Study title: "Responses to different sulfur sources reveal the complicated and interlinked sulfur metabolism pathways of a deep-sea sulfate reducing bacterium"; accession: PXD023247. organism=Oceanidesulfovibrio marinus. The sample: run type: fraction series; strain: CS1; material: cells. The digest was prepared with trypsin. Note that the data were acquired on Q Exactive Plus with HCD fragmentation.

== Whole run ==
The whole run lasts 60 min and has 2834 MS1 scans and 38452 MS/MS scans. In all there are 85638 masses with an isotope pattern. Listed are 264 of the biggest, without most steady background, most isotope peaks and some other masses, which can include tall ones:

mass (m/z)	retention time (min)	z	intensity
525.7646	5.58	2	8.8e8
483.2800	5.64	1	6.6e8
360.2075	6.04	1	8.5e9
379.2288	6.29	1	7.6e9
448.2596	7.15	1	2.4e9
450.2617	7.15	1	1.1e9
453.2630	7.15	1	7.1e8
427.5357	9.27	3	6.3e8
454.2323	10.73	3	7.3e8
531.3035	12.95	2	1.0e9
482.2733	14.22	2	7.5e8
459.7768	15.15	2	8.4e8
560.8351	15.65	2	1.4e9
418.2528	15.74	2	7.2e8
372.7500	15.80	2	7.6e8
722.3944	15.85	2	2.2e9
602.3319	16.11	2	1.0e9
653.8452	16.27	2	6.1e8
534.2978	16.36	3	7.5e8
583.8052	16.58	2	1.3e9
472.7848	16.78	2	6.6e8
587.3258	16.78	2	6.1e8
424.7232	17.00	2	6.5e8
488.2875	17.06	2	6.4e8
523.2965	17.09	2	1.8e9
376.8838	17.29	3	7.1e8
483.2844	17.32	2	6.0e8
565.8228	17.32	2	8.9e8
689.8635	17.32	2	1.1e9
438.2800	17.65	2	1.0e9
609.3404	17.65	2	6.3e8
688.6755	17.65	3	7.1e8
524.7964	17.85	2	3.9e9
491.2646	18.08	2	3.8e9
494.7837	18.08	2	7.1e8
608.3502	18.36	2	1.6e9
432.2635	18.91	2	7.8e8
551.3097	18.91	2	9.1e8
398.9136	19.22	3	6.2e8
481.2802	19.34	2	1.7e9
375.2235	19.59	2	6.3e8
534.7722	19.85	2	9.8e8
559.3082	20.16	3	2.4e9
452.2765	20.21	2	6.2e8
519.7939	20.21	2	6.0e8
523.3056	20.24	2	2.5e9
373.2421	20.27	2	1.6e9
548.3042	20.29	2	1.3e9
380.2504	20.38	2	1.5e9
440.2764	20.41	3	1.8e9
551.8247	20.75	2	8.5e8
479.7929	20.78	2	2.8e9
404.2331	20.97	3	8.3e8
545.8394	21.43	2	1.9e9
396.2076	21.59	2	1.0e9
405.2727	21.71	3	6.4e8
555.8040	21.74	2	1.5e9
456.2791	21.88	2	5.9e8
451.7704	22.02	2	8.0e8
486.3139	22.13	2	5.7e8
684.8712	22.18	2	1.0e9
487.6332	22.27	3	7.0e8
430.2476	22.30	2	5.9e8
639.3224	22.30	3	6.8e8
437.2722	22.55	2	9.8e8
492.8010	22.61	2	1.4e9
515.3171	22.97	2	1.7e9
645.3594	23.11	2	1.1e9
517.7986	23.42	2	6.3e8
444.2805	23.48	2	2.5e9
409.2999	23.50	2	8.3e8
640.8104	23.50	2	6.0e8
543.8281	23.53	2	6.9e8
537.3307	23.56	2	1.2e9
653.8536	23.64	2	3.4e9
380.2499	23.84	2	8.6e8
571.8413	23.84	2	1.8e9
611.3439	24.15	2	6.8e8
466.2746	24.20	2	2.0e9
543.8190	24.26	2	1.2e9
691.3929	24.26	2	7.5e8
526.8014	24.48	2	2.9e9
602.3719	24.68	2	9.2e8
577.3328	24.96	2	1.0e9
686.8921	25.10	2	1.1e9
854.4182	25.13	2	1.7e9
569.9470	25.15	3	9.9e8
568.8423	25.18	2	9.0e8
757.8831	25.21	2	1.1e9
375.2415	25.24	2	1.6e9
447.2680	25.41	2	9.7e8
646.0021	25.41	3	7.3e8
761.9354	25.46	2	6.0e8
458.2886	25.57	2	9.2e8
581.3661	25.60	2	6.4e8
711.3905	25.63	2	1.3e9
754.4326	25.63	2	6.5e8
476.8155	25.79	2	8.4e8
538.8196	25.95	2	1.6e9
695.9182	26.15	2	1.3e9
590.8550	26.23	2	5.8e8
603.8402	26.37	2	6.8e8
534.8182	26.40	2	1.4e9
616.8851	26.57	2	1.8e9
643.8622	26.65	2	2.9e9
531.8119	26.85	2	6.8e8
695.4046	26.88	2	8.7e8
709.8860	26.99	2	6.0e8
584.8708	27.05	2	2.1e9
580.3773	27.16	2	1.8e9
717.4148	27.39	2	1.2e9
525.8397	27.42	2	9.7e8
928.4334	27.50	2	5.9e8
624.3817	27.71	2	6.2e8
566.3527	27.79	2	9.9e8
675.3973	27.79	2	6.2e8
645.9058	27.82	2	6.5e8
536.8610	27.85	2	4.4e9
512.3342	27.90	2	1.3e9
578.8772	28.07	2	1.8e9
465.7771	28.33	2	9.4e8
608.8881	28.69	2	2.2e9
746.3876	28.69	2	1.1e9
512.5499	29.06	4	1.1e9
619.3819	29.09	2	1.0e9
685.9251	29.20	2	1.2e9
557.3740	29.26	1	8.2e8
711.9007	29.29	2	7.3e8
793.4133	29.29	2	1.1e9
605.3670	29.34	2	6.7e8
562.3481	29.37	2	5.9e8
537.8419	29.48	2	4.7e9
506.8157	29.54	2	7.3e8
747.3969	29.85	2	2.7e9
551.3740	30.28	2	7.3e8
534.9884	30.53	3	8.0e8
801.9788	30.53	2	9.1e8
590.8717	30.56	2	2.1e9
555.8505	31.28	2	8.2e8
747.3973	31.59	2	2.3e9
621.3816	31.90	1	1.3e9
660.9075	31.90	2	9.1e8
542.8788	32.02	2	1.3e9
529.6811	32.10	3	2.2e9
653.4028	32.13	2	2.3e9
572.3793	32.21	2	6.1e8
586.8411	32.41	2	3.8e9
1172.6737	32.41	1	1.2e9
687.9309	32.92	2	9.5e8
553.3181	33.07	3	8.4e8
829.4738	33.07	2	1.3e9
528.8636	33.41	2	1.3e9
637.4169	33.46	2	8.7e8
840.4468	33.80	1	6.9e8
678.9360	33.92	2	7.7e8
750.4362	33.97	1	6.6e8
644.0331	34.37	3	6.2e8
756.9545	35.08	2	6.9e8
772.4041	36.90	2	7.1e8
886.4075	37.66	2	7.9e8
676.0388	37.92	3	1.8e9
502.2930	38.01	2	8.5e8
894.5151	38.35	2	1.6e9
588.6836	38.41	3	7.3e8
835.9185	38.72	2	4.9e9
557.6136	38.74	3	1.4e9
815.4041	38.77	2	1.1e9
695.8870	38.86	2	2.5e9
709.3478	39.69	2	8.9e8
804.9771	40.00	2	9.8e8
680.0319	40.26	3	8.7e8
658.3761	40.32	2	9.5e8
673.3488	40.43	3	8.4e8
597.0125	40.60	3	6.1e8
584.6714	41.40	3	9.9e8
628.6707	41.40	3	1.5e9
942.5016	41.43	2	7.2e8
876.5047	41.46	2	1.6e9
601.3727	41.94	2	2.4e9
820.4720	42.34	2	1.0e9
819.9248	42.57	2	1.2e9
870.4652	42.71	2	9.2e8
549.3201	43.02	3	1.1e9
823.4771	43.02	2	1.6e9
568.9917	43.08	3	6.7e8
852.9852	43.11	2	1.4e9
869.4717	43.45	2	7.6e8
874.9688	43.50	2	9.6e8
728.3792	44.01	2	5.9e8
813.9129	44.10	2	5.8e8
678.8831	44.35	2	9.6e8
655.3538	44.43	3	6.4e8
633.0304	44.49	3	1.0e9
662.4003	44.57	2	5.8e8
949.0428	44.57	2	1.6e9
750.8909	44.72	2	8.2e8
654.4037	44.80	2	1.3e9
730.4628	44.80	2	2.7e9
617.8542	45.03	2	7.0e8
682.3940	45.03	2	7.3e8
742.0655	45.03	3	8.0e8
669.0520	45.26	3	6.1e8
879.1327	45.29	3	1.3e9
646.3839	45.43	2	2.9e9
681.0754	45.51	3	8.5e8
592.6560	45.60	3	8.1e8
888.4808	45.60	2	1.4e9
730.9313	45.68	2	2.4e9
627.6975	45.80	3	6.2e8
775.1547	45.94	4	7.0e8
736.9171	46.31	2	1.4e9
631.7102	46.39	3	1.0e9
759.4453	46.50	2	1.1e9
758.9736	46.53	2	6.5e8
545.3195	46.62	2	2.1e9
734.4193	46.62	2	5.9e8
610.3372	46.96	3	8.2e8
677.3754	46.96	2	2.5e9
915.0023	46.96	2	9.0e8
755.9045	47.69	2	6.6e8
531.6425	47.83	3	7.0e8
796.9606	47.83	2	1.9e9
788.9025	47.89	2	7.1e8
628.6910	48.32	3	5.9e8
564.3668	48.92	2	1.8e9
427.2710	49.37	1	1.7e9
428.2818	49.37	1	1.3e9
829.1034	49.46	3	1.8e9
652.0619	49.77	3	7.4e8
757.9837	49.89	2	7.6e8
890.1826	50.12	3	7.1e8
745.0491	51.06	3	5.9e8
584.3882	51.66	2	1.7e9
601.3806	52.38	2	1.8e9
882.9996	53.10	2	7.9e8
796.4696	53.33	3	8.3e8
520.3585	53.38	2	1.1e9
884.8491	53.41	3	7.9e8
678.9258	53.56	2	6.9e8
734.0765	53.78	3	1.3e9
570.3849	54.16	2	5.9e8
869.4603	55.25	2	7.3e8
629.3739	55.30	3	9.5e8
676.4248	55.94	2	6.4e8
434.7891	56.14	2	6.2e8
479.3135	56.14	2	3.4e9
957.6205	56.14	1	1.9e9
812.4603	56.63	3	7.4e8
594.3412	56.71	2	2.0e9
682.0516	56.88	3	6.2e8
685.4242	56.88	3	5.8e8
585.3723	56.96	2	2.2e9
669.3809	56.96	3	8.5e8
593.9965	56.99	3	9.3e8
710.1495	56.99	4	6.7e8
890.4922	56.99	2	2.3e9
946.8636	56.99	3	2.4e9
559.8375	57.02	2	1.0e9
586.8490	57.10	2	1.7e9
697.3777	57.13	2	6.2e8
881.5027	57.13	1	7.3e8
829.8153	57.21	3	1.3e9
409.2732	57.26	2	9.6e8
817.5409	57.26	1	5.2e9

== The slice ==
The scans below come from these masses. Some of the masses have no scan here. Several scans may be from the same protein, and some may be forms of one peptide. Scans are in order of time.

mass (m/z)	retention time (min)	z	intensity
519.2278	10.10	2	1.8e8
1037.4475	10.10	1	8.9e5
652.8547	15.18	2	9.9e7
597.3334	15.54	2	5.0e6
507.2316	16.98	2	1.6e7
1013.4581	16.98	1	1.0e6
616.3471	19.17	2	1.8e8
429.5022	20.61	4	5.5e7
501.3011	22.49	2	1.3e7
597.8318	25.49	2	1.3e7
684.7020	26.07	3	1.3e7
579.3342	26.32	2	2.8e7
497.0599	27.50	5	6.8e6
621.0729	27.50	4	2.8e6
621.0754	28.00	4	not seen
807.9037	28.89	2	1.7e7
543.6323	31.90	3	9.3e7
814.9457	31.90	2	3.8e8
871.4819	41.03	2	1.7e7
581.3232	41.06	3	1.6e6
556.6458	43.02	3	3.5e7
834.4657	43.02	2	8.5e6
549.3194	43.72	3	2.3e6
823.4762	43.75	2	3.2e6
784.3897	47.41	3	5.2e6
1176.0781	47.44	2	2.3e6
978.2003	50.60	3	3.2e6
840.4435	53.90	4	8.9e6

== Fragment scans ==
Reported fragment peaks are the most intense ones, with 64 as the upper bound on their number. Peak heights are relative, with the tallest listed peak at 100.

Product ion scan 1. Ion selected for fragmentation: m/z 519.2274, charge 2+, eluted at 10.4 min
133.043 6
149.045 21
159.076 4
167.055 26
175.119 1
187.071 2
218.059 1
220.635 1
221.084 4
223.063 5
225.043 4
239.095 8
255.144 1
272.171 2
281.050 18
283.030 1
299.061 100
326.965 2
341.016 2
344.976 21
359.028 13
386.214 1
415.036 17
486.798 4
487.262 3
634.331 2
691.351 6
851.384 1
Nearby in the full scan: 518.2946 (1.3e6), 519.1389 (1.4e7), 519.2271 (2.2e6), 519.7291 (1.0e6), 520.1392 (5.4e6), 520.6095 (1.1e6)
Possible identities:
1. DAC[+57.0215]GFTNPR (0.90)
From: Iron-containing alcohol dehydrogenase (DQK91_21595, A0A6P1Z9T4)
Assignments:
Imm-C(cam) 133.043
a2 159.076
y1 175.119
b2 187.071
y2-NH3 255.144
y2 272.171
y3 386.214
y4 487.262
y5 634.331
y6 691.351
y7 851.384

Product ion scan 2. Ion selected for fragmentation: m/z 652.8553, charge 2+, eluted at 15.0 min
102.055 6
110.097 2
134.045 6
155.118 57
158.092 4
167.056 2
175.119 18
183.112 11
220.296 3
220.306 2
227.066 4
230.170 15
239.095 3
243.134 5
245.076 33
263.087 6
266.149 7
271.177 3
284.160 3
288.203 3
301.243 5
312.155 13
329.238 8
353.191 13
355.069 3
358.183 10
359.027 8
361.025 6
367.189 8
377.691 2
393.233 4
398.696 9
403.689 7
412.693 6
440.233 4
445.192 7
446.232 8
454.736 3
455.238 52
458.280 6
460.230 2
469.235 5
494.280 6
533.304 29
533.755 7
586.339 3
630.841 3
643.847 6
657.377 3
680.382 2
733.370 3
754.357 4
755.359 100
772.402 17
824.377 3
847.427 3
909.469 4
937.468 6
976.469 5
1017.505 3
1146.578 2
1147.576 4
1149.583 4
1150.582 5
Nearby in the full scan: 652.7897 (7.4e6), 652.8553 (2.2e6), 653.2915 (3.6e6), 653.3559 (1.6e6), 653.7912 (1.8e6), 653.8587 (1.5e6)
Possible identities:
1. [+229.1629]-VEQADGSTLR (0.99)
From: Uncharacterized protein (DQK91_09215, A0A6P1ZGH5)
Assignments:
Imm-E 102.055
y1-NH3 158.092
y1 175.119
tag ion 230.170
y2-NH3 271.177
y2 288.203
a1 301.243
b1 329.238
b2 458.280
y5 533.304
b3 586.339
prec-H2O^2+ 643.847
b4 657.377
b5 772.402
y8 847.427
y9 976.469
b8 1017.505

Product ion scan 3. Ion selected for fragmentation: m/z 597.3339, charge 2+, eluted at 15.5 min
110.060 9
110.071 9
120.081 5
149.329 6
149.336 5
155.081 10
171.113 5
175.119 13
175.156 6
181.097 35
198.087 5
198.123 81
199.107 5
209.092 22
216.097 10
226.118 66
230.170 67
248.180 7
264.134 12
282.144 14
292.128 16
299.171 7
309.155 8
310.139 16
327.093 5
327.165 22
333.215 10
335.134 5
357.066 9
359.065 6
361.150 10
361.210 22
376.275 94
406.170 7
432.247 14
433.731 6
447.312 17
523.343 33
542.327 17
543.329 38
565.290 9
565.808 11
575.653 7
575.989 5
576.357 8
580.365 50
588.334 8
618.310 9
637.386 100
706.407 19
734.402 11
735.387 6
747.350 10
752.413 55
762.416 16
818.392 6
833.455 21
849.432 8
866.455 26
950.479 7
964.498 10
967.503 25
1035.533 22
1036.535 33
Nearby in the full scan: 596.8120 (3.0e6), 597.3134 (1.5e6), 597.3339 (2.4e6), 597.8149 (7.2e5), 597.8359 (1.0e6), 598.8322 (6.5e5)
Possible identities:
1. [+229.1629]-MAGEEAK[+229.1629] (0.95)
From: Rubrerythrin (E8L03_07160, A0ABX6NIU7)
Assignments:
tag ion 230.170
a1 333.215
b1 361.210
y1 376.275
b2 432.247
y2 447.312
y3 576.357
b4 618.310
b5 747.350
y5 762.416
b6 818.392
y6 833.455

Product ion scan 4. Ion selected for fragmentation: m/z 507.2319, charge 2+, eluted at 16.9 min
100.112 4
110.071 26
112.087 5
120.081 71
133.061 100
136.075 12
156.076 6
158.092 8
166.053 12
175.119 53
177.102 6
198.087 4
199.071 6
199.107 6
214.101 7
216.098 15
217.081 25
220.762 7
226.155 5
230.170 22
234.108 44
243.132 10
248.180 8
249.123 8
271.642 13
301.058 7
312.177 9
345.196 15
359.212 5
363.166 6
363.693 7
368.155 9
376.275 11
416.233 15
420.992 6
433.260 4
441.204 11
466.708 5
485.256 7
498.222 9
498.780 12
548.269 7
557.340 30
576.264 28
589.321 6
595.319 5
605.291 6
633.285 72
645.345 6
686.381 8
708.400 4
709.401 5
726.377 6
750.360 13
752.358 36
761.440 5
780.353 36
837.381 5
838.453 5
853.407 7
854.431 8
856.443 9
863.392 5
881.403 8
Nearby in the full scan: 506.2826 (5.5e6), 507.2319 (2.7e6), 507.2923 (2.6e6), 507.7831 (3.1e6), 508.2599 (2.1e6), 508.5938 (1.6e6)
Possible identities:
1. [+229.1629]-DAC[+57.0215]GFTN (0.99)
From: Iron-containing alcohol dehydrogenase (DQK91_21595, A0A6P1Z9T4)
Assignments:
Imm-F 120.081
y1 133.061
y2-H2O 216.098
y2-NH3 217.081
tag ion 230.170
y2 234.108
internal FT 249.123
b1 345.196
y3-H2O 363.166
b2 416.233
prec-H2O^2+ 498.222
a3 548.269
b3 576.264
a4 605.291
b4 633.285
a5 752.358
b5 780.353
a6 853.407
b6-H2O 863.392
b6 881.403

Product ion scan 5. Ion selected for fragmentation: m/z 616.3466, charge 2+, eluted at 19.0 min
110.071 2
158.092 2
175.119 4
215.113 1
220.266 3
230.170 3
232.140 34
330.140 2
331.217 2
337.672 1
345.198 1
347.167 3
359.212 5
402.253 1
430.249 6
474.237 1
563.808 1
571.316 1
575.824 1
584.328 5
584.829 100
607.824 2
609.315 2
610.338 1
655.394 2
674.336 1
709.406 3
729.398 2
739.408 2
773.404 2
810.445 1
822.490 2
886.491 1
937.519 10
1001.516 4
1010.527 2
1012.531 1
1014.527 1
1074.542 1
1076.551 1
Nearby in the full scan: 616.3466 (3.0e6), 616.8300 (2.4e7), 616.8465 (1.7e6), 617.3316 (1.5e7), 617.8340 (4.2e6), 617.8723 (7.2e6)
Possible identities:
1. [+229.1629]-DEIAAVQTR (0.90)
From: Phenylacetate-coenzyme A ligase (E8L03_17220, A0ABX6NKJ6)
Assignments:
y1-NH3 158.092
y1 175.119
tag ion 230.170
b1 345.198
b2 474.237
prec-NH3^2+ 607.824
b5 729.398
b6-H2O 810.445

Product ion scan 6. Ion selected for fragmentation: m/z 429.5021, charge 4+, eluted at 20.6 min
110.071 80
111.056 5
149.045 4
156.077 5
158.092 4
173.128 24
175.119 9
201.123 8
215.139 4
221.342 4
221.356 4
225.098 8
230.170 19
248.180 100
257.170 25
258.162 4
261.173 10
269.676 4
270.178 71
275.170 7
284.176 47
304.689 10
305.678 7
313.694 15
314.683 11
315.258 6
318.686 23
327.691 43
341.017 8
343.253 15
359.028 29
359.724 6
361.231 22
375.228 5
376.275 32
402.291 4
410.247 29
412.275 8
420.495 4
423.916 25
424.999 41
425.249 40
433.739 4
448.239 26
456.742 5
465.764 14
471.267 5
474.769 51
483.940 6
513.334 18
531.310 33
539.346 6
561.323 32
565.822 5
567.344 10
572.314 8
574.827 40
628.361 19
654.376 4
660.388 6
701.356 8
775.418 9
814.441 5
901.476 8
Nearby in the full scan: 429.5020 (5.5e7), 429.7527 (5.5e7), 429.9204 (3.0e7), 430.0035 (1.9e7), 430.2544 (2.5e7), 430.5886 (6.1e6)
Possible identities: no confident match

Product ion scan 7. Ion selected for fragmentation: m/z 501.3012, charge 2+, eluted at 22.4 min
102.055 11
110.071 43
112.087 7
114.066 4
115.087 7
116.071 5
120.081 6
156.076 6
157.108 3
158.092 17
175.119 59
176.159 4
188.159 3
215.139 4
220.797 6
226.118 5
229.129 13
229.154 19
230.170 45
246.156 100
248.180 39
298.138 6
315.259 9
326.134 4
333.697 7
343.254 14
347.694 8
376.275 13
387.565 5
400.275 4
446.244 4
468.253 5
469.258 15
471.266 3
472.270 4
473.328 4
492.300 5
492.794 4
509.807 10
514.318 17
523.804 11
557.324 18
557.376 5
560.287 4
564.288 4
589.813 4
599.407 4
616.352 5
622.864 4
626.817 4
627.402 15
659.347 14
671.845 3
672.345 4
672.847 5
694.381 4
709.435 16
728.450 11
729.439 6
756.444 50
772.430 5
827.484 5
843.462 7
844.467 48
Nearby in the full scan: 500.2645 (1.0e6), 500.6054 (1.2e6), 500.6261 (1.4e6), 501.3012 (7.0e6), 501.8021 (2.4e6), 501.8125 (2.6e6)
Possible identities:
1. [+229.1629]-IGNLEAR (0.80)
From: Uncharacterized protein (E8L03_09995, A0ABX6NGH8), if the peptide is right
Assignments:
Imm-E 102.055
Imm-R-NH3 112.087
y1-H2O 157.108
y1-NH3 158.092
y1 175.119
y2-NH3 229.129
tag ion 230.170
y2 246.156
a1 315.259
b1 343.254
b2 400.275
prec-H2O^2+ 492.300
b3 514.318
a4 599.407
b4 627.402
y6 659.347
a5 728.450
b5 756.444
b6 827.484

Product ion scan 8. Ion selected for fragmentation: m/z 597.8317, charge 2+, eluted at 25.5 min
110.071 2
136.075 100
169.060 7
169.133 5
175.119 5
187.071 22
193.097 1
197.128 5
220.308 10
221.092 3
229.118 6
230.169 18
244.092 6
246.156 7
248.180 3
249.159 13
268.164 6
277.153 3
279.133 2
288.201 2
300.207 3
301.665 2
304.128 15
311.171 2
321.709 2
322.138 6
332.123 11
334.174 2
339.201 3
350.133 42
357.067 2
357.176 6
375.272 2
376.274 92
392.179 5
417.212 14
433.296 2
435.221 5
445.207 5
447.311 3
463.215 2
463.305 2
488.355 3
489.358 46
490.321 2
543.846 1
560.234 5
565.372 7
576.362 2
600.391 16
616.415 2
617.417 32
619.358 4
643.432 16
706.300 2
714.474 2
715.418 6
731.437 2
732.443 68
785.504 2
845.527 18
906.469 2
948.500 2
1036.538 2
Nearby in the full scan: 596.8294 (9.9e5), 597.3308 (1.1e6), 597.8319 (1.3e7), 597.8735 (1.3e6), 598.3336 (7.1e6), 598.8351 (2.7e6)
Possible identities:
1. EGYIDQIK[+229.1629] (0.99)
From: Phenylacetate-coenzyme A ligase (E8L03_17220, A0ABX6NKJ6)
Assignments:
Imm-Y 136.075
b2-H2O 169.060
b2 187.071
internal GY-CO 193.097
internal GY 221.092
internal ID 229.118
tag ion 230.169
internal DQ 244.092
internal YI-CO 249.159
internal YI 277.153
a3 322.138
b3-H2O 332.123
internal GYI 334.174
b3 350.133
internal IDQ 357.176
y1 376.274
internal YID 392.179
a4 435.221
b4-H2O 445.207
b4 463.215
y2 489.358
b5-H2O 560.234
y3-NH3 600.391
y3 617.417
b6 706.300
y4-NH3 715.418
y4 732.443
y5 845.527

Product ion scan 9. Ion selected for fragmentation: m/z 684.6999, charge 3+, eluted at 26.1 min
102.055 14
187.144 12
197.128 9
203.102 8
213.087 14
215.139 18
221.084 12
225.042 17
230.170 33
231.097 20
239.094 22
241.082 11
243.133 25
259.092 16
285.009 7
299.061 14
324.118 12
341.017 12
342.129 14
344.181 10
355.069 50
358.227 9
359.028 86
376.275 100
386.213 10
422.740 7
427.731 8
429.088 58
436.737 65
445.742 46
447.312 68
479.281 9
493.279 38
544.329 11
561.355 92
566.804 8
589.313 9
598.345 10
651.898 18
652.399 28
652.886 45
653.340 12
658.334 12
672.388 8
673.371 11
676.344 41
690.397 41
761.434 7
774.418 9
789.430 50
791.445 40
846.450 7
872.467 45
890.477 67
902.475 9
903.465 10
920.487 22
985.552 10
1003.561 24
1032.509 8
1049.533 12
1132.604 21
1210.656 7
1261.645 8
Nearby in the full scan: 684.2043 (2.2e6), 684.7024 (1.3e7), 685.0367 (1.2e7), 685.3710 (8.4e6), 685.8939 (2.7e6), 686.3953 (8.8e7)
Possible identities:
1. [+229.1629]-QSSGSLTLEETENAK[+229.1629] (0.99)
From: Uncharacterized protein (E8L03_09995, A0ABX6NGH8)
Assignments:
Imm-E 102.055
internal LT-CO 187.144
internal LT-H2O 197.128
internal ET-CO 203.102
internal ET-H2O 213.087
internal LT 215.139
tag ion 230.170
internal ET 231.097
internal EE-H2O 241.082
internal LE 243.133
internal EE 259.092
internal TLE 344.181
b1 358.227
y1 376.275
y2 447.312
y3-NH3 544.329
y3 561.355
b4 589.313
b5-H2O 658.334
y4-H2O 672.388
y4-NH3 673.371
b5 676.344
y4 690.397
a6 761.434
y5-NH3 774.418
b6 789.430
y5 791.445
b7-H2O 872.467
b7 890.477
y6-H2O 902.475
y6-NH3 903.465
y6 920.487
b8-H2O 985.552
b8 1003.561
y7-NH3 1032.509
y7 1049.533
b9 1132.604
b10 1261.645

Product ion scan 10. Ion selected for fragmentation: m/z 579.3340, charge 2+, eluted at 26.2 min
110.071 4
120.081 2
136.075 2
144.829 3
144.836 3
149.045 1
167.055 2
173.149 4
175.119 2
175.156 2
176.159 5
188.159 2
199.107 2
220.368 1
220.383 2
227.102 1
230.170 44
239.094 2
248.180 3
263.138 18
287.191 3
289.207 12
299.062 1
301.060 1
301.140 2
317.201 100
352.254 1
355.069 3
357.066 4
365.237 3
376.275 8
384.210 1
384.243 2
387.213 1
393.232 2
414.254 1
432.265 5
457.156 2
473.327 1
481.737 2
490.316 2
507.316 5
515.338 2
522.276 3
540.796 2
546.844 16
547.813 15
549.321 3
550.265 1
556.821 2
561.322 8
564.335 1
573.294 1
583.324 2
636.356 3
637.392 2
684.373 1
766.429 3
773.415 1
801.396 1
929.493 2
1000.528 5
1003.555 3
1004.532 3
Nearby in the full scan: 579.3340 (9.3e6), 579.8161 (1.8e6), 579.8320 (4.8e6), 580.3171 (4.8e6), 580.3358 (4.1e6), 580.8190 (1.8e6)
Possible identities: unassigned

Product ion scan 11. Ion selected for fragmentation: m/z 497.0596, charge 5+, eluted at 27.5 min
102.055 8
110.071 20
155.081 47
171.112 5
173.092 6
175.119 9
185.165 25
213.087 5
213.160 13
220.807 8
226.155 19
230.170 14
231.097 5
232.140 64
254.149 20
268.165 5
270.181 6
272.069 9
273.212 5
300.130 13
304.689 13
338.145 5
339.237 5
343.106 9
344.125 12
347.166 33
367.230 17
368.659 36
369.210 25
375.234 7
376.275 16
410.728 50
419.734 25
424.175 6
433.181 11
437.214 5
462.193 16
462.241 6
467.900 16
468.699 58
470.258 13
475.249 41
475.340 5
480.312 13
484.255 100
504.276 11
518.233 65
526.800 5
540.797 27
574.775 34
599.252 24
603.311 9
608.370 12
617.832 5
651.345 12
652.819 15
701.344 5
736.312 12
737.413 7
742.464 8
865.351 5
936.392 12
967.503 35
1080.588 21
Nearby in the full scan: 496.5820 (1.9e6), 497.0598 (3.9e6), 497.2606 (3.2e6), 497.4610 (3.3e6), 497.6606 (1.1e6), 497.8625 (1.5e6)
Possible identities:
1. [+229.1629]-HIQETEIPGVIVAEHHDN[+0.9840]GR (0.99)
From: Uncharacterized protein (DQK91_09215, A0A6P1ZGH5)
Assignments:
Imm-E 102.055
Imm-H 110.071
internal PG 155.081
internal VA 171.112
y1 175.119
internal VI-CO 185.165
internal ET-H2O 213.087
internal VI 213.160
tag ion 230.170
internal ET 231.097
y2 232.140
internal PGV 254.149
internal IPG 268.165
internal GVI 270.181
y5^2+ 300.130
b3^2+ 304.689
internal AEH 338.145
a1 339.237
y3 347.166
b1 367.230
y6^2+ 368.659
b4^2+ 369.210
b5-H2O^2+ 410.728
b5^2+ 419.734
y7-H2O^2+ 424.175
y7^2+ 433.181
internal VAEH 437.214
y4 462.193
y13^3+ 467.900
y8^2+ 468.699
b6-H2O^2+ 475.249
b2 480.312
b6^2+ 484.255
y9^2+ 518.233
b7^2+ 540.797
y10^2+ 574.775
y5 599.252
b3 608.370
b9^2+ 617.832
y12^2+ 652.819
y13^2+ 701.344
y6 736.312
b4 737.413
y7 865.351
y8 936.392
b6 967.503
b7 1080.588

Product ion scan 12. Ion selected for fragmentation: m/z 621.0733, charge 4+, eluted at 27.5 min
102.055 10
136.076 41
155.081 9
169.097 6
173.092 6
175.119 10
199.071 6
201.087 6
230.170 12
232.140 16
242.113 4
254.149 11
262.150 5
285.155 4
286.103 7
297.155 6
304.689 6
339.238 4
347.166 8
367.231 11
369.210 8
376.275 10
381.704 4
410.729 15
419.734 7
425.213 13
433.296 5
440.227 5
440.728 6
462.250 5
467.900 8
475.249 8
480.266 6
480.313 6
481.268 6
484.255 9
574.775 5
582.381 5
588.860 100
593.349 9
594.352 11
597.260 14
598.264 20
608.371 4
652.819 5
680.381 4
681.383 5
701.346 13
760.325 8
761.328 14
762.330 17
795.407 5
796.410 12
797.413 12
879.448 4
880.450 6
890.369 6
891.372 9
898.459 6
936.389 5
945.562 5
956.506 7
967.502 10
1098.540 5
The same neutral mass as scan 11, at another charge and at about the same time. The peaks in common include scan 11's y1, y2, y3, y8, y10^2+, y12^2+, y13^2+ and y13^3+.
Possible identities:
1. [+229.1629]-HIQETEIPGVIVAEHHDN[+0.9840]GR (0.90)
From: Uncharacterized protein (DQK91_09215, A0A6P1ZGH5)
Assignments:
Imm-E 102.055
y1 175.119
tag ion 230.170
y2 232.140
internal PGV 254.149
b3^2+ 304.689
y3 347.166
b1 367.231
b4^2+ 369.210
b5-H2O^2+ 410.729
b5^2+ 419.734
y13^3+ 467.900
b6-H2O^2+ 475.249
b2 480.313
b6^2+ 484.255
y10^2+ 574.775
b3 608.371
y12^2+ 652.819
y13^2+ 701.346
y8 936.389
b6 967.502

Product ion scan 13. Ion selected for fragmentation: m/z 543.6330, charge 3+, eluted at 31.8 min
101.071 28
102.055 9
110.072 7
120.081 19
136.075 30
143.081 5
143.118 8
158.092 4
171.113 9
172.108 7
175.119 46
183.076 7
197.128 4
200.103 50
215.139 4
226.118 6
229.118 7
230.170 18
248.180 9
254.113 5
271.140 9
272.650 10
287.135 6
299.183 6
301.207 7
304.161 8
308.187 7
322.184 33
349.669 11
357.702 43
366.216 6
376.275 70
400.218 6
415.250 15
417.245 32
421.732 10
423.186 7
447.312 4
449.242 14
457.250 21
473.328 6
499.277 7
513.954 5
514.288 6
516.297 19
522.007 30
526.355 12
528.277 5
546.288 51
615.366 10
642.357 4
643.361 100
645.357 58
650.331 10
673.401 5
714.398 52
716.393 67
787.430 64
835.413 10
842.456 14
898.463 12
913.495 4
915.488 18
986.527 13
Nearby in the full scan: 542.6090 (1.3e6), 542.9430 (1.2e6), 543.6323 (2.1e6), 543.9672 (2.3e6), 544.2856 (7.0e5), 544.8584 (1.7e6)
Possible identities:
1. [+229.1629]-ANEVAQAAVEIER (0.99)
From: Rubrerythrin (E8L03_07160, A0ABX6NIU7)
Assignments:
Imm-Q 101.071
Imm-E 102.055
internal AA 143.081
internal VA-CO 143.118
y1-NH3 158.092
internal VA 171.113
internal AQ-CO 172.108
y1 175.119
internal AQ 200.103
internal EV 229.118
tag ion 230.170
internal AQA 271.140
y2-NH3 287.135
b1 301.207
y2 304.161
y3-NH3 400.218
b2 415.250
y3 417.245
y8-H2O^2+ 449.242
a3 516.297
y4-H2O 528.277
y4 546.288
a4 615.366
b4 643.361
y5 645.357
b5 714.398
y6 716.393
y7 787.430
b6 842.456
y8-NH3 898.463
b7 913.495
y8 915.488
y9 986.527

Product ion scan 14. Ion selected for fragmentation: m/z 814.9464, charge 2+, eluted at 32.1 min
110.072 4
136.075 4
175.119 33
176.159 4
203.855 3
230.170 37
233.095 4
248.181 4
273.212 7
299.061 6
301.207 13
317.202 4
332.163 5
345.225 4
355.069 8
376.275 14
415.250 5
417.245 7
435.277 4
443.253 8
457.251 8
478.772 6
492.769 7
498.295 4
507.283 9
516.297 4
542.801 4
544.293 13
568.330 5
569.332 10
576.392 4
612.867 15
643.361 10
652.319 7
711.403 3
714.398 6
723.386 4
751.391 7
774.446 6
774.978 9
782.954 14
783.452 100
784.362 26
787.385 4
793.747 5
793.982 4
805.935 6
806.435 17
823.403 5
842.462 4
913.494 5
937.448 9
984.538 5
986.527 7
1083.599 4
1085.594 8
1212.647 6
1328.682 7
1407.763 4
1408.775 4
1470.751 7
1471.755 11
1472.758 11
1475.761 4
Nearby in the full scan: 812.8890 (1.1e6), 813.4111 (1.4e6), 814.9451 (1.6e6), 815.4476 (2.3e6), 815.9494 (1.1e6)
Same neutral mass as scan 13, at another charge and at about the same time. Recurring here: that scan's b2, b4, b5, b6, b7, y1, y3 and y9.
Possible identities:
1. [+229.1629]-ANEVAQAAVEIER (0.99)
From: Rubrerythrin (E8L03_07160, A0ABX6NIU7)
Assignments:
y1 175.119
tag ion 230.170
a1 273.212
b1 301.207
b2 415.250
y3 417.245
a3 516.297
b3 544.293
b4 643.361
b5 714.398
prec-H2O^2+ 805.935
prec-NH3^2+ 806.435
b6 842.462
b7 913.494
b8 984.538
y9 986.527
b9 1083.599
y10 1085.594
b10 1212.647
y12 1328.682

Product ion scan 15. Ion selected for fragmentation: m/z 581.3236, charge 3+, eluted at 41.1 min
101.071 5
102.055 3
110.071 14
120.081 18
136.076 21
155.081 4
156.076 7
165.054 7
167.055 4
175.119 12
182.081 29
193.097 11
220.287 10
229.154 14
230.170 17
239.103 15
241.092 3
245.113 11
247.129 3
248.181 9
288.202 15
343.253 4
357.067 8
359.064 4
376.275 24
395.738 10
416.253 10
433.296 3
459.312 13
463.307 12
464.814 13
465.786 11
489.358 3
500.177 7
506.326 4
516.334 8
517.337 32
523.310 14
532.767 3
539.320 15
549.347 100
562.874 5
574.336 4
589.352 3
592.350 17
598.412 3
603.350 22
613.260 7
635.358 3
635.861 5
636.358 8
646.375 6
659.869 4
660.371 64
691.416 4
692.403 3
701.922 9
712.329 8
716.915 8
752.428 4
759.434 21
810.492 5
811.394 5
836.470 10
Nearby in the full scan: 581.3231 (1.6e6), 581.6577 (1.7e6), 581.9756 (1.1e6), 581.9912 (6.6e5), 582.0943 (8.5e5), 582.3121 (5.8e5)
Possible identities:
1. [+229.1629]-K[+229.1629]EDVFQNIAGY (0.99)
From: Phenylacetate-coenzyme A ligase (E8L03_17220, A0ABX6NKJ6)
Assignments:
Imm-Q 101.071
Imm-E 102.055
Imm-F 120.081
Imm-Y 136.076
y1 182.081
tag ion 230.170
y2 239.103
b3^2+ 416.253
b4^2+ 465.786
b5^2+ 539.320
b6^2+ 603.350
b7^2+ 660.371
b8^2+ 716.915
b9^2+ 752.428

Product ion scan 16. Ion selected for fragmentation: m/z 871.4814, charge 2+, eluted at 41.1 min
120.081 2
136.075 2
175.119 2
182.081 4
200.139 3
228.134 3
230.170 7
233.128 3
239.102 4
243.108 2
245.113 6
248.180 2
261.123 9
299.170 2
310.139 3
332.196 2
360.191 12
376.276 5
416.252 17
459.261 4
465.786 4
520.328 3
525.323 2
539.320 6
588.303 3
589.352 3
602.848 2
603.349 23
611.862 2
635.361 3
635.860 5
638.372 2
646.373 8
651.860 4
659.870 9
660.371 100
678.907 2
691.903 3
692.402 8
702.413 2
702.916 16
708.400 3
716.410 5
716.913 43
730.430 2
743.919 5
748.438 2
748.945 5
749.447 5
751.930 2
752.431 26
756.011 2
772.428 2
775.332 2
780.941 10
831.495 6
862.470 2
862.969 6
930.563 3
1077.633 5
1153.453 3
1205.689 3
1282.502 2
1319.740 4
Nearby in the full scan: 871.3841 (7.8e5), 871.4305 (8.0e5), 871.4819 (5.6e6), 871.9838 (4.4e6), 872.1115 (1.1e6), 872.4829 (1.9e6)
Same neutral mass as scan 15, at another charge and at about the same time. Shared peaks include that scan's b5^2+, b6^2+, b7^2+, b8^2+, b9^2+, y1 and y2.
Possible identities:
1. [+229.1629]-K[+229.1629]EDVFQNIAGY (0.99)
From: Phenylacetate-coenzyme A ligase (E8L03_17220, A0ABX6NKJ6)
Assignments:
Imm-F 120.081
Imm-Y 136.075
y1 182.081
internal NI-CO 200.139
internal NI 228.134
tag ion 230.170
y2 239.102
internal QN 243.108
internal NIA 299.170
y3 310.139
b5^2+ 539.320
b6^2+ 603.349
b7-NH3^2+ 651.860
b7^2+ 660.371
b8-NH3^2+ 708.400
b8^2+ 716.913
b9-NH3^2+ 743.919
b9^2+ 752.431
b10-NH3^2+ 772.428
b10^2+ 780.941
b3 831.495
prec-H2O^2+ 862.470
prec-NH3^2+ 862.969
b4 930.563
b5 1077.633
b6 1205.689
b7 1319.740

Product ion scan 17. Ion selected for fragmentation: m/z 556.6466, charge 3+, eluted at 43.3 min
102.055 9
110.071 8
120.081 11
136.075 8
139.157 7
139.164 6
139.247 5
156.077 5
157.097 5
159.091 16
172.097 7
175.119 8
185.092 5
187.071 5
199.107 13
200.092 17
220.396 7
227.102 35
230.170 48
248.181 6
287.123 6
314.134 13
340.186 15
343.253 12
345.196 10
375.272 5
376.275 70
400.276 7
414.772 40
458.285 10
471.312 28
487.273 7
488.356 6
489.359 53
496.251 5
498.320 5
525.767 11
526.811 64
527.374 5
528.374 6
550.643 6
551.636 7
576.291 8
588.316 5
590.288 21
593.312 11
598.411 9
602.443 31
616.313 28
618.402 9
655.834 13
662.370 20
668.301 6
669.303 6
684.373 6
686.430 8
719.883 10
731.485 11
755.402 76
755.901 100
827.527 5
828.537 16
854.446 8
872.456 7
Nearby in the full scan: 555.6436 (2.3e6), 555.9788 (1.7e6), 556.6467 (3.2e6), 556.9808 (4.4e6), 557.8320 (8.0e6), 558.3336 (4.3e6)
Possible identities:
1. [+229.1629]-DAAEVALEEIK[+229.1629] + a sodium ion in place of a proton (+21.982 Da) (site open) (0.90)
From: Iron-containing alcohol dehydrogenase (DQK91_21595, A0A6P1Z9T4)
Assignments:
Imm-E 102.055
tag ion 230.170
b1 345.196
y1 376.275
b3 487.273
y2 489.359
y7^2+ 526.811
prec-H2O^3+ 550.643
a4 588.316
b4 616.313
y3 618.402
y10^2+ 662.370

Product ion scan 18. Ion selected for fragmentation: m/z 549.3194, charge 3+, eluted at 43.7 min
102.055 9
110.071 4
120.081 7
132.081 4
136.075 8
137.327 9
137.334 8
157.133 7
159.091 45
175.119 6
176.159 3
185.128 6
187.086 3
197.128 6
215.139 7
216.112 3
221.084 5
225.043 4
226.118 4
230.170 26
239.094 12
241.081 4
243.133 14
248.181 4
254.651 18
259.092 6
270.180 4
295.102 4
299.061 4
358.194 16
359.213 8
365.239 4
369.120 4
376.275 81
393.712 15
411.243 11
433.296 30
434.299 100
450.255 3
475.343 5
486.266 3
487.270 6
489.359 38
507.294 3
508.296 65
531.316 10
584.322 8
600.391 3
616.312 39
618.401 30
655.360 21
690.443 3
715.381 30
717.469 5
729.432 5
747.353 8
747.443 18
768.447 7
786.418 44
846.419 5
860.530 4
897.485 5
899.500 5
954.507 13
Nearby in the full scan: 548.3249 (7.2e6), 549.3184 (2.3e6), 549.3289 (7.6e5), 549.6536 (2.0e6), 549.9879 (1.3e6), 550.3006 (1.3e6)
Compared with scan 17, the neutral mass is about 21.98 Da lighter. Shared peaks include scan 17's b3, b4, y1, y2 and y3.
Possible identities:
1. [+229.1629]-DAAEVALEEIK[+229.1629] (0.99)
From: Iron-containing alcohol dehydrogenase (DQK91_21595, A0A6P1Z9T4)
Assignments:
Imm-E 102.055
tag ion 230.170
y1 376.275
b3 487.270
y2 489.359
y3-H2O 600.391
b4 616.312
y3 618.401
b5 715.381
y4-H2O 729.432
y4 747.443
b6 786.418
y5 860.530
b7 899.500

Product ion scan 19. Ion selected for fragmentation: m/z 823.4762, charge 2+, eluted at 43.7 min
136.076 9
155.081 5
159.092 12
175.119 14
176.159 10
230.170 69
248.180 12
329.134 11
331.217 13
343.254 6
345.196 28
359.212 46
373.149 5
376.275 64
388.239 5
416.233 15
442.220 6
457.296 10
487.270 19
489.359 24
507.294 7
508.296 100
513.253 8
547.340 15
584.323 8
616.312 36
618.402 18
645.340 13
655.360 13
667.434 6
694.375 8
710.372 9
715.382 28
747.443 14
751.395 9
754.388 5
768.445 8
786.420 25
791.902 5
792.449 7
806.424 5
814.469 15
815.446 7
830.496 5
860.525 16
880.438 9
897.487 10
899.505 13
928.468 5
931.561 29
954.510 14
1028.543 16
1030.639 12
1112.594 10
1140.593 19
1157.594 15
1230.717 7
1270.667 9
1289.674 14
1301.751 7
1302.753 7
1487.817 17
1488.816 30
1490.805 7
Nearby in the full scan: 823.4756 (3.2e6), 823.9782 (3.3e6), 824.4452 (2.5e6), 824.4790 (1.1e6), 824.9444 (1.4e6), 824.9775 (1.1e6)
Same neutral mass as scan 18, at another charge and at about the same time. The peaks in common include scan 18's b5, b6, b7, y1, y2, y3, y4 and y5.
Possible identities:
1. [+229.1629]-DAAEVALEEIK[+229.1629] (0.99)
From: Iron-containing alcohol dehydrogenase (DQK91_21595, A0A6P1Z9T4)
Assignments:
tag ion 230.170
b1 345.196
y1 376.275
a2 388.239
b2 416.233
b3 487.270
y2 489.359
b4 616.312
y3 618.402
b5 715.382
y4 747.443
b6 786.420
prec-H2O^2+ 814.469
y5 860.525
b7 899.505
y6 931.561
b8 1028.543
y7 1030.639
b9 1157.594
y9 1230.717
b10 1270.667
y10 1301.751
y10 isotope 1302.753

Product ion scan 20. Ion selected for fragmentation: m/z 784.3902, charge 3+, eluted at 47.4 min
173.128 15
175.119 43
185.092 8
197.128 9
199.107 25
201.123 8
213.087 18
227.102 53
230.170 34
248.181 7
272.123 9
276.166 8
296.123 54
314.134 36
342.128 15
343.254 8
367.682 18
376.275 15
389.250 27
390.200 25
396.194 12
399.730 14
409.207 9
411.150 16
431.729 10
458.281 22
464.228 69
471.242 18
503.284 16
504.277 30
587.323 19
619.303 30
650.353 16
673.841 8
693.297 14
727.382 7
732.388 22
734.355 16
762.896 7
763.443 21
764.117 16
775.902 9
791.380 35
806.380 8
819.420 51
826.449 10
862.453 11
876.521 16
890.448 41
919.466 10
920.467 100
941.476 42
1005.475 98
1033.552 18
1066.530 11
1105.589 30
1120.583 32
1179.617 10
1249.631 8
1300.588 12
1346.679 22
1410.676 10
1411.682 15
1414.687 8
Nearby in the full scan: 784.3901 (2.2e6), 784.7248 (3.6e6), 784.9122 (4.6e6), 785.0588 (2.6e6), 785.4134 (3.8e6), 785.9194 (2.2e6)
Possible identities:
1. [+229.1629]-LDEM[+15.9949]GVDPESITSLDDLTR (0.99)
From: Phenylacetate-coenzyme A ligase (E8L03_17220, A0ABX6NKJ6)
Assignments:
internal SI-CO 173.128
y1 175.119
internal DP-CO 185.092
internal PE-CO 199.107
internal SI 201.123
internal DP 213.087
internal PE 227.102
tag ion 230.170
internal GVD 272.123
y2 276.166
internal PES-H2O 296.123
internal PES 314.134
internal DPE 342.128
b1 343.254
y3 389.250
b2 458.281
y4 504.277
b3 587.323
y5 619.303
y12^2+ 673.841
b5-CH4SO 727.382
y6 732.388
b4 734.355
b5 791.380
y7 819.420
b6-CH4SO 826.449
a6 862.453
b6 890.448
y8 920.467
b7-CH4SO 941.476
b7 1005.475
y9 1033.552
y10 1120.583
y11 1249.631
b10-H2O 1300.588
y12 1346.679

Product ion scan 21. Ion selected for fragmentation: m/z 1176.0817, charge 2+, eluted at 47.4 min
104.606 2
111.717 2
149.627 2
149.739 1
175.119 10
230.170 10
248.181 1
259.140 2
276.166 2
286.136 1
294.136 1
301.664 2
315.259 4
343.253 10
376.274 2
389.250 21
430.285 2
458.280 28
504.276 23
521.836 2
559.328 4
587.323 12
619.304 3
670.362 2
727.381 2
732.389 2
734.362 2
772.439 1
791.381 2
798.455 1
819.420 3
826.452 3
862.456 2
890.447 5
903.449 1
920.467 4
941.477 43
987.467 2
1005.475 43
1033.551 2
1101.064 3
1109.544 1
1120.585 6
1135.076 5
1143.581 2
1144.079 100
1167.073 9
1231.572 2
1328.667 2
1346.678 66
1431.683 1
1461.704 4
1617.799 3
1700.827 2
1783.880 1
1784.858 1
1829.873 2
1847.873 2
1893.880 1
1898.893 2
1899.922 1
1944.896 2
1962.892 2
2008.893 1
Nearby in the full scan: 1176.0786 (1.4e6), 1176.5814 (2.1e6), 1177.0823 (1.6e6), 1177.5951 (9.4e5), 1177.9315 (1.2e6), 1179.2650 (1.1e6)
Same neutral mass as scan 20, in a different charge state and at about the same time. Shared peaks include scan 20's y4, y5, y6, y7, y8, y9, y10 and y12.
Possible identities:
1. [+229.1629]-LDEM[+15.9949]GVDPESITSLDDLTR (0.99)
From: Phenylacetate-coenzyme A ligase (E8L03_17220, A0ABX6NKJ6)
Assignments:
y1 175.119
tag ion 230.170
y2-NH3 259.140
y2 276.166
a1 315.259
b1 343.253
y3 389.250
a2 430.285
b2 458.280
y4 504.276
a3 559.328
b3 587.323
y5 619.304
b4-CH4SO 670.362
b5-CH4SO 727.381
y6 732.389
b4 734.362
b5 791.381
y7 819.420
b6-CH4SO 826.452
a6 862.456
b6 890.447
y8-NH3 903.449
y8 920.467
b7-CH4SO 941.477
b7-H2O 987.467
b7 1005.475
y9 1033.551
y10 1120.585
prec-CH4SO^2+ 1144.079
prec-H2O^2+ 1167.073
b9 1231.572
y12-H2O 1328.667
y12 1346.678
b11 1431.683
y13 1461.704
y15 1617.799
y16-CH4SO 1700.827
b15-CH4SO 1783.880
b15-H2O 1829.873
b15 1847.873
y17 1893.880
b16-CH4SO 1898.893
b16-H2O 1944.896
b16 1962.892
y18 2008.893

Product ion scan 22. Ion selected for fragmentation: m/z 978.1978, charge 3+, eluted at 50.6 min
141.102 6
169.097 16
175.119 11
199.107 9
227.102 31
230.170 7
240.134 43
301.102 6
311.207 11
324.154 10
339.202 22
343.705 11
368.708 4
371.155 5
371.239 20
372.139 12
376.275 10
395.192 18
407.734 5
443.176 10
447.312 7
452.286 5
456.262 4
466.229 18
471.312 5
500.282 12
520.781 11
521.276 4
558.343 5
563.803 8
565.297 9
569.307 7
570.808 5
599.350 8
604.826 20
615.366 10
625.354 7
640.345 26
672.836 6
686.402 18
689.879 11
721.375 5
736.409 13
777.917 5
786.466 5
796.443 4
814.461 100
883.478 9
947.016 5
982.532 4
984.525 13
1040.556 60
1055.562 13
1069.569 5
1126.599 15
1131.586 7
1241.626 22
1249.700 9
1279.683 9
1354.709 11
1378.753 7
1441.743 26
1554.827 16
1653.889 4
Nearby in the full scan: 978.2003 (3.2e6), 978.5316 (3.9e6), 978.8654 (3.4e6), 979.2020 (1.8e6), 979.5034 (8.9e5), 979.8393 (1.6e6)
Possible identities:
1. [+229.1629]-LGASGAQPEPAAVISLDAATFHVEPVR (0.99)
From: Uncharacterized protein (DQK91_09215, A0A6P1ZGH5)
Assignments:
internal PA-CO 141.102
internal PA 169.097
y1 175.119
internal PE-CO 199.107
internal PE 227.102
tag ion 230.170
internal PAA 240.134
internal PEP 324.154
internal PAAV 339.202
y6^2+ 368.708
y3 371.239
internal PEPA 395.192
internal PAAVI 452.286
internal PEPAA 466.229
b3 471.312
y4 500.282
b4 558.343
y10^2+ 563.803
internal PEPAAV 565.297
y5 599.350
b5 615.366
b6 686.402
y13^2+ 721.375
y6 736.409
y14^2+ 777.917
a7 786.466
b7 814.461
y7 883.478
y18^2+ 947.016
y8 984.525
b9 1040.556
y9 1055.562
y10 1126.599
y11 1241.626
b12 1279.683
y12 1354.709
b13 1378.753
y13 1441.743
y14 1554.827
y15 1653.889

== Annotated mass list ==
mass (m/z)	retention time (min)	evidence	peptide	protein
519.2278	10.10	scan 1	DAC[+57.0215]GFTNPR	Iron-containing alcohol dehydrogenase (A0A6P1Z9T4)
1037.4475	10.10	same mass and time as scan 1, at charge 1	DAC[+57.0215]GFTNPR	Iron-containing alcohol dehydrogenase (A0A6P1Z9T4)
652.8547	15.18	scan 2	[+229.1629]-VEQADGSTLR	Uncharacterized protein (A0A6P1ZGH5)
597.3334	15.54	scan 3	[+229.1629]-MAGEEAK[+229.1629]	Rubrerythrin (A0ABX6NIU7)
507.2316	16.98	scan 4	[+229.1629]-DAC[+57.0215]GFTN	Iron-containing alcohol dehydrogenase (A0A6P1Z9T4)
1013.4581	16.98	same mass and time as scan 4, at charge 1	[+229.1629]-DAC[+57.0215]GFTN	Iron-containing alcohol dehydrogenase (A0A6P1Z9T4)
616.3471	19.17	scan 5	[+229.1629]-DEIAAVQTR	Phenylacetate-coenzyme A ligase (A0ABX6NKJ6)
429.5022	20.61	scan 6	unassigned	-
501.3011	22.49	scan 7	[+229.1629]-IGNLEAR (uncertain)	Uncharacterized protein (A0ABX6NGH8), if the peptide is right
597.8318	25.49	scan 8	EGYIDQIK[+229.1629]	Phenylacetate-coenzyme A ligase (A0ABX6NKJ6)
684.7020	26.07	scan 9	[+229.1629]-QSSGSLTLEETENAK[+229.1629]	Uncharacterized protein (A0ABX6NGH8)
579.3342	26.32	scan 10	unassigned	-
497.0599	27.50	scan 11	[+229.1629]-HIQETEIPGVIVAEHHDN[+0.9840]GR	Uncharacterized protein (A0A6P1ZGH5)
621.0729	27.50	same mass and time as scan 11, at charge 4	[+229.1629]-HIQETEIPGVIVAEHHDN[+0.9840]GR	Uncharacterized protein (A0A6P1ZGH5)
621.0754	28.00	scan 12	[+229.1629]-HIQETEIPGVIVAEHHDN[+0.9840]GR	Uncharacterized protein (A0A6P1ZGH5)
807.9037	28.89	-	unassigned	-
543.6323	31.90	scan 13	[+229.1629]-ANEVAQAAVEIER	Rubrerythrin (A0ABX6NIU7)
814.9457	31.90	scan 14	[+229.1629]-ANEVAQAAVEIER	Rubrerythrin (A0ABX6NIU7)
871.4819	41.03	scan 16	[+229.1629]-K[+229.1629]EDVFQNIAGY	Phenylacetate-coenzyme A ligase (A0ABX6NKJ6)
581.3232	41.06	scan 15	[+229.1629]-K[+229.1629]EDVFQNIAGY	Phenylacetate-coenzyme A ligase (A0ABX6NKJ6)
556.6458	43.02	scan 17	[+229.1629]-DAAEVALEEIK[+229.1629] with a sodium ion in place of a proton (+21.982 Da) (unlocalised)	Iron-containing alcohol dehydrogenase (A0A6P1Z9T4)
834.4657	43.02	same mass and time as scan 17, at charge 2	[+229.1629]-DAAEVALEEIK[+229.1629] plus a sodium ion in place of a proton (+21.982 Da), site not determined	Iron-containing alcohol dehydrogenase (A0A6P1Z9T4)
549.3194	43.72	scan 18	[+229.1629]-DAAEVALEEIK[+229.1629]	Iron-containing alcohol dehydrogenase (A0A6P1Z9T4)
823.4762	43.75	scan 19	[+229.1629]-DAAEVALEEIK[+229.1629]	Iron-containing alcohol dehydrogenase (A0A6P1Z9T4)
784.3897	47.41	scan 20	[+229.1629]-LDEM[+15.9949]GVDPESITSLDDLTR	Phenylacetate-coenzyme A ligase (A0ABX6NKJ6)
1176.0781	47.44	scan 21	[+229.1629]-LDEM[+15.9949]GVDPESITSLDDLTR	Phenylacetate-coenzyme A ligase (A0ABX6NKJ6)
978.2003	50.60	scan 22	[+229.1629]-LGASGAQPEPAAVISLDAATFHVEPVR	Uncharacterized protein (A0A6P1ZGH5)
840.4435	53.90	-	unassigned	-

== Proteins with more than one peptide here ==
- Scans 1, 4, 17, 18 and 19: 3 peptides of Iron-containing alcohol dehydrogenase (DQK91_21595, A0A6P1Z9T4). These scans cover residues 322-332 and 370-378 of its 393 residues.
- Scans 2, 11, 12 and 22: 3 peptides of Uncharacterized protein (DQK91_09215, A0A6P1ZGH5). These scans cover residues 15-34, 259-268 and 314-340 of its 353 residues.
- Scans 3, 13 and 14: 2 peptides of Rubrerythrin (E8L03_07160, A0ABX6NIU7). These scans cover residues 6-18 and 43-49 of its 157 residues.
- Scans 5, 8, 15, 16, 20 and 21: 4 peptides of Phenylacetate-coenzyme A ligase (E8L03_17220, A0ABX6NKJ6). These scans cover residues 13-21, 40-58, 124-134 and 362-369 of its 433 residues.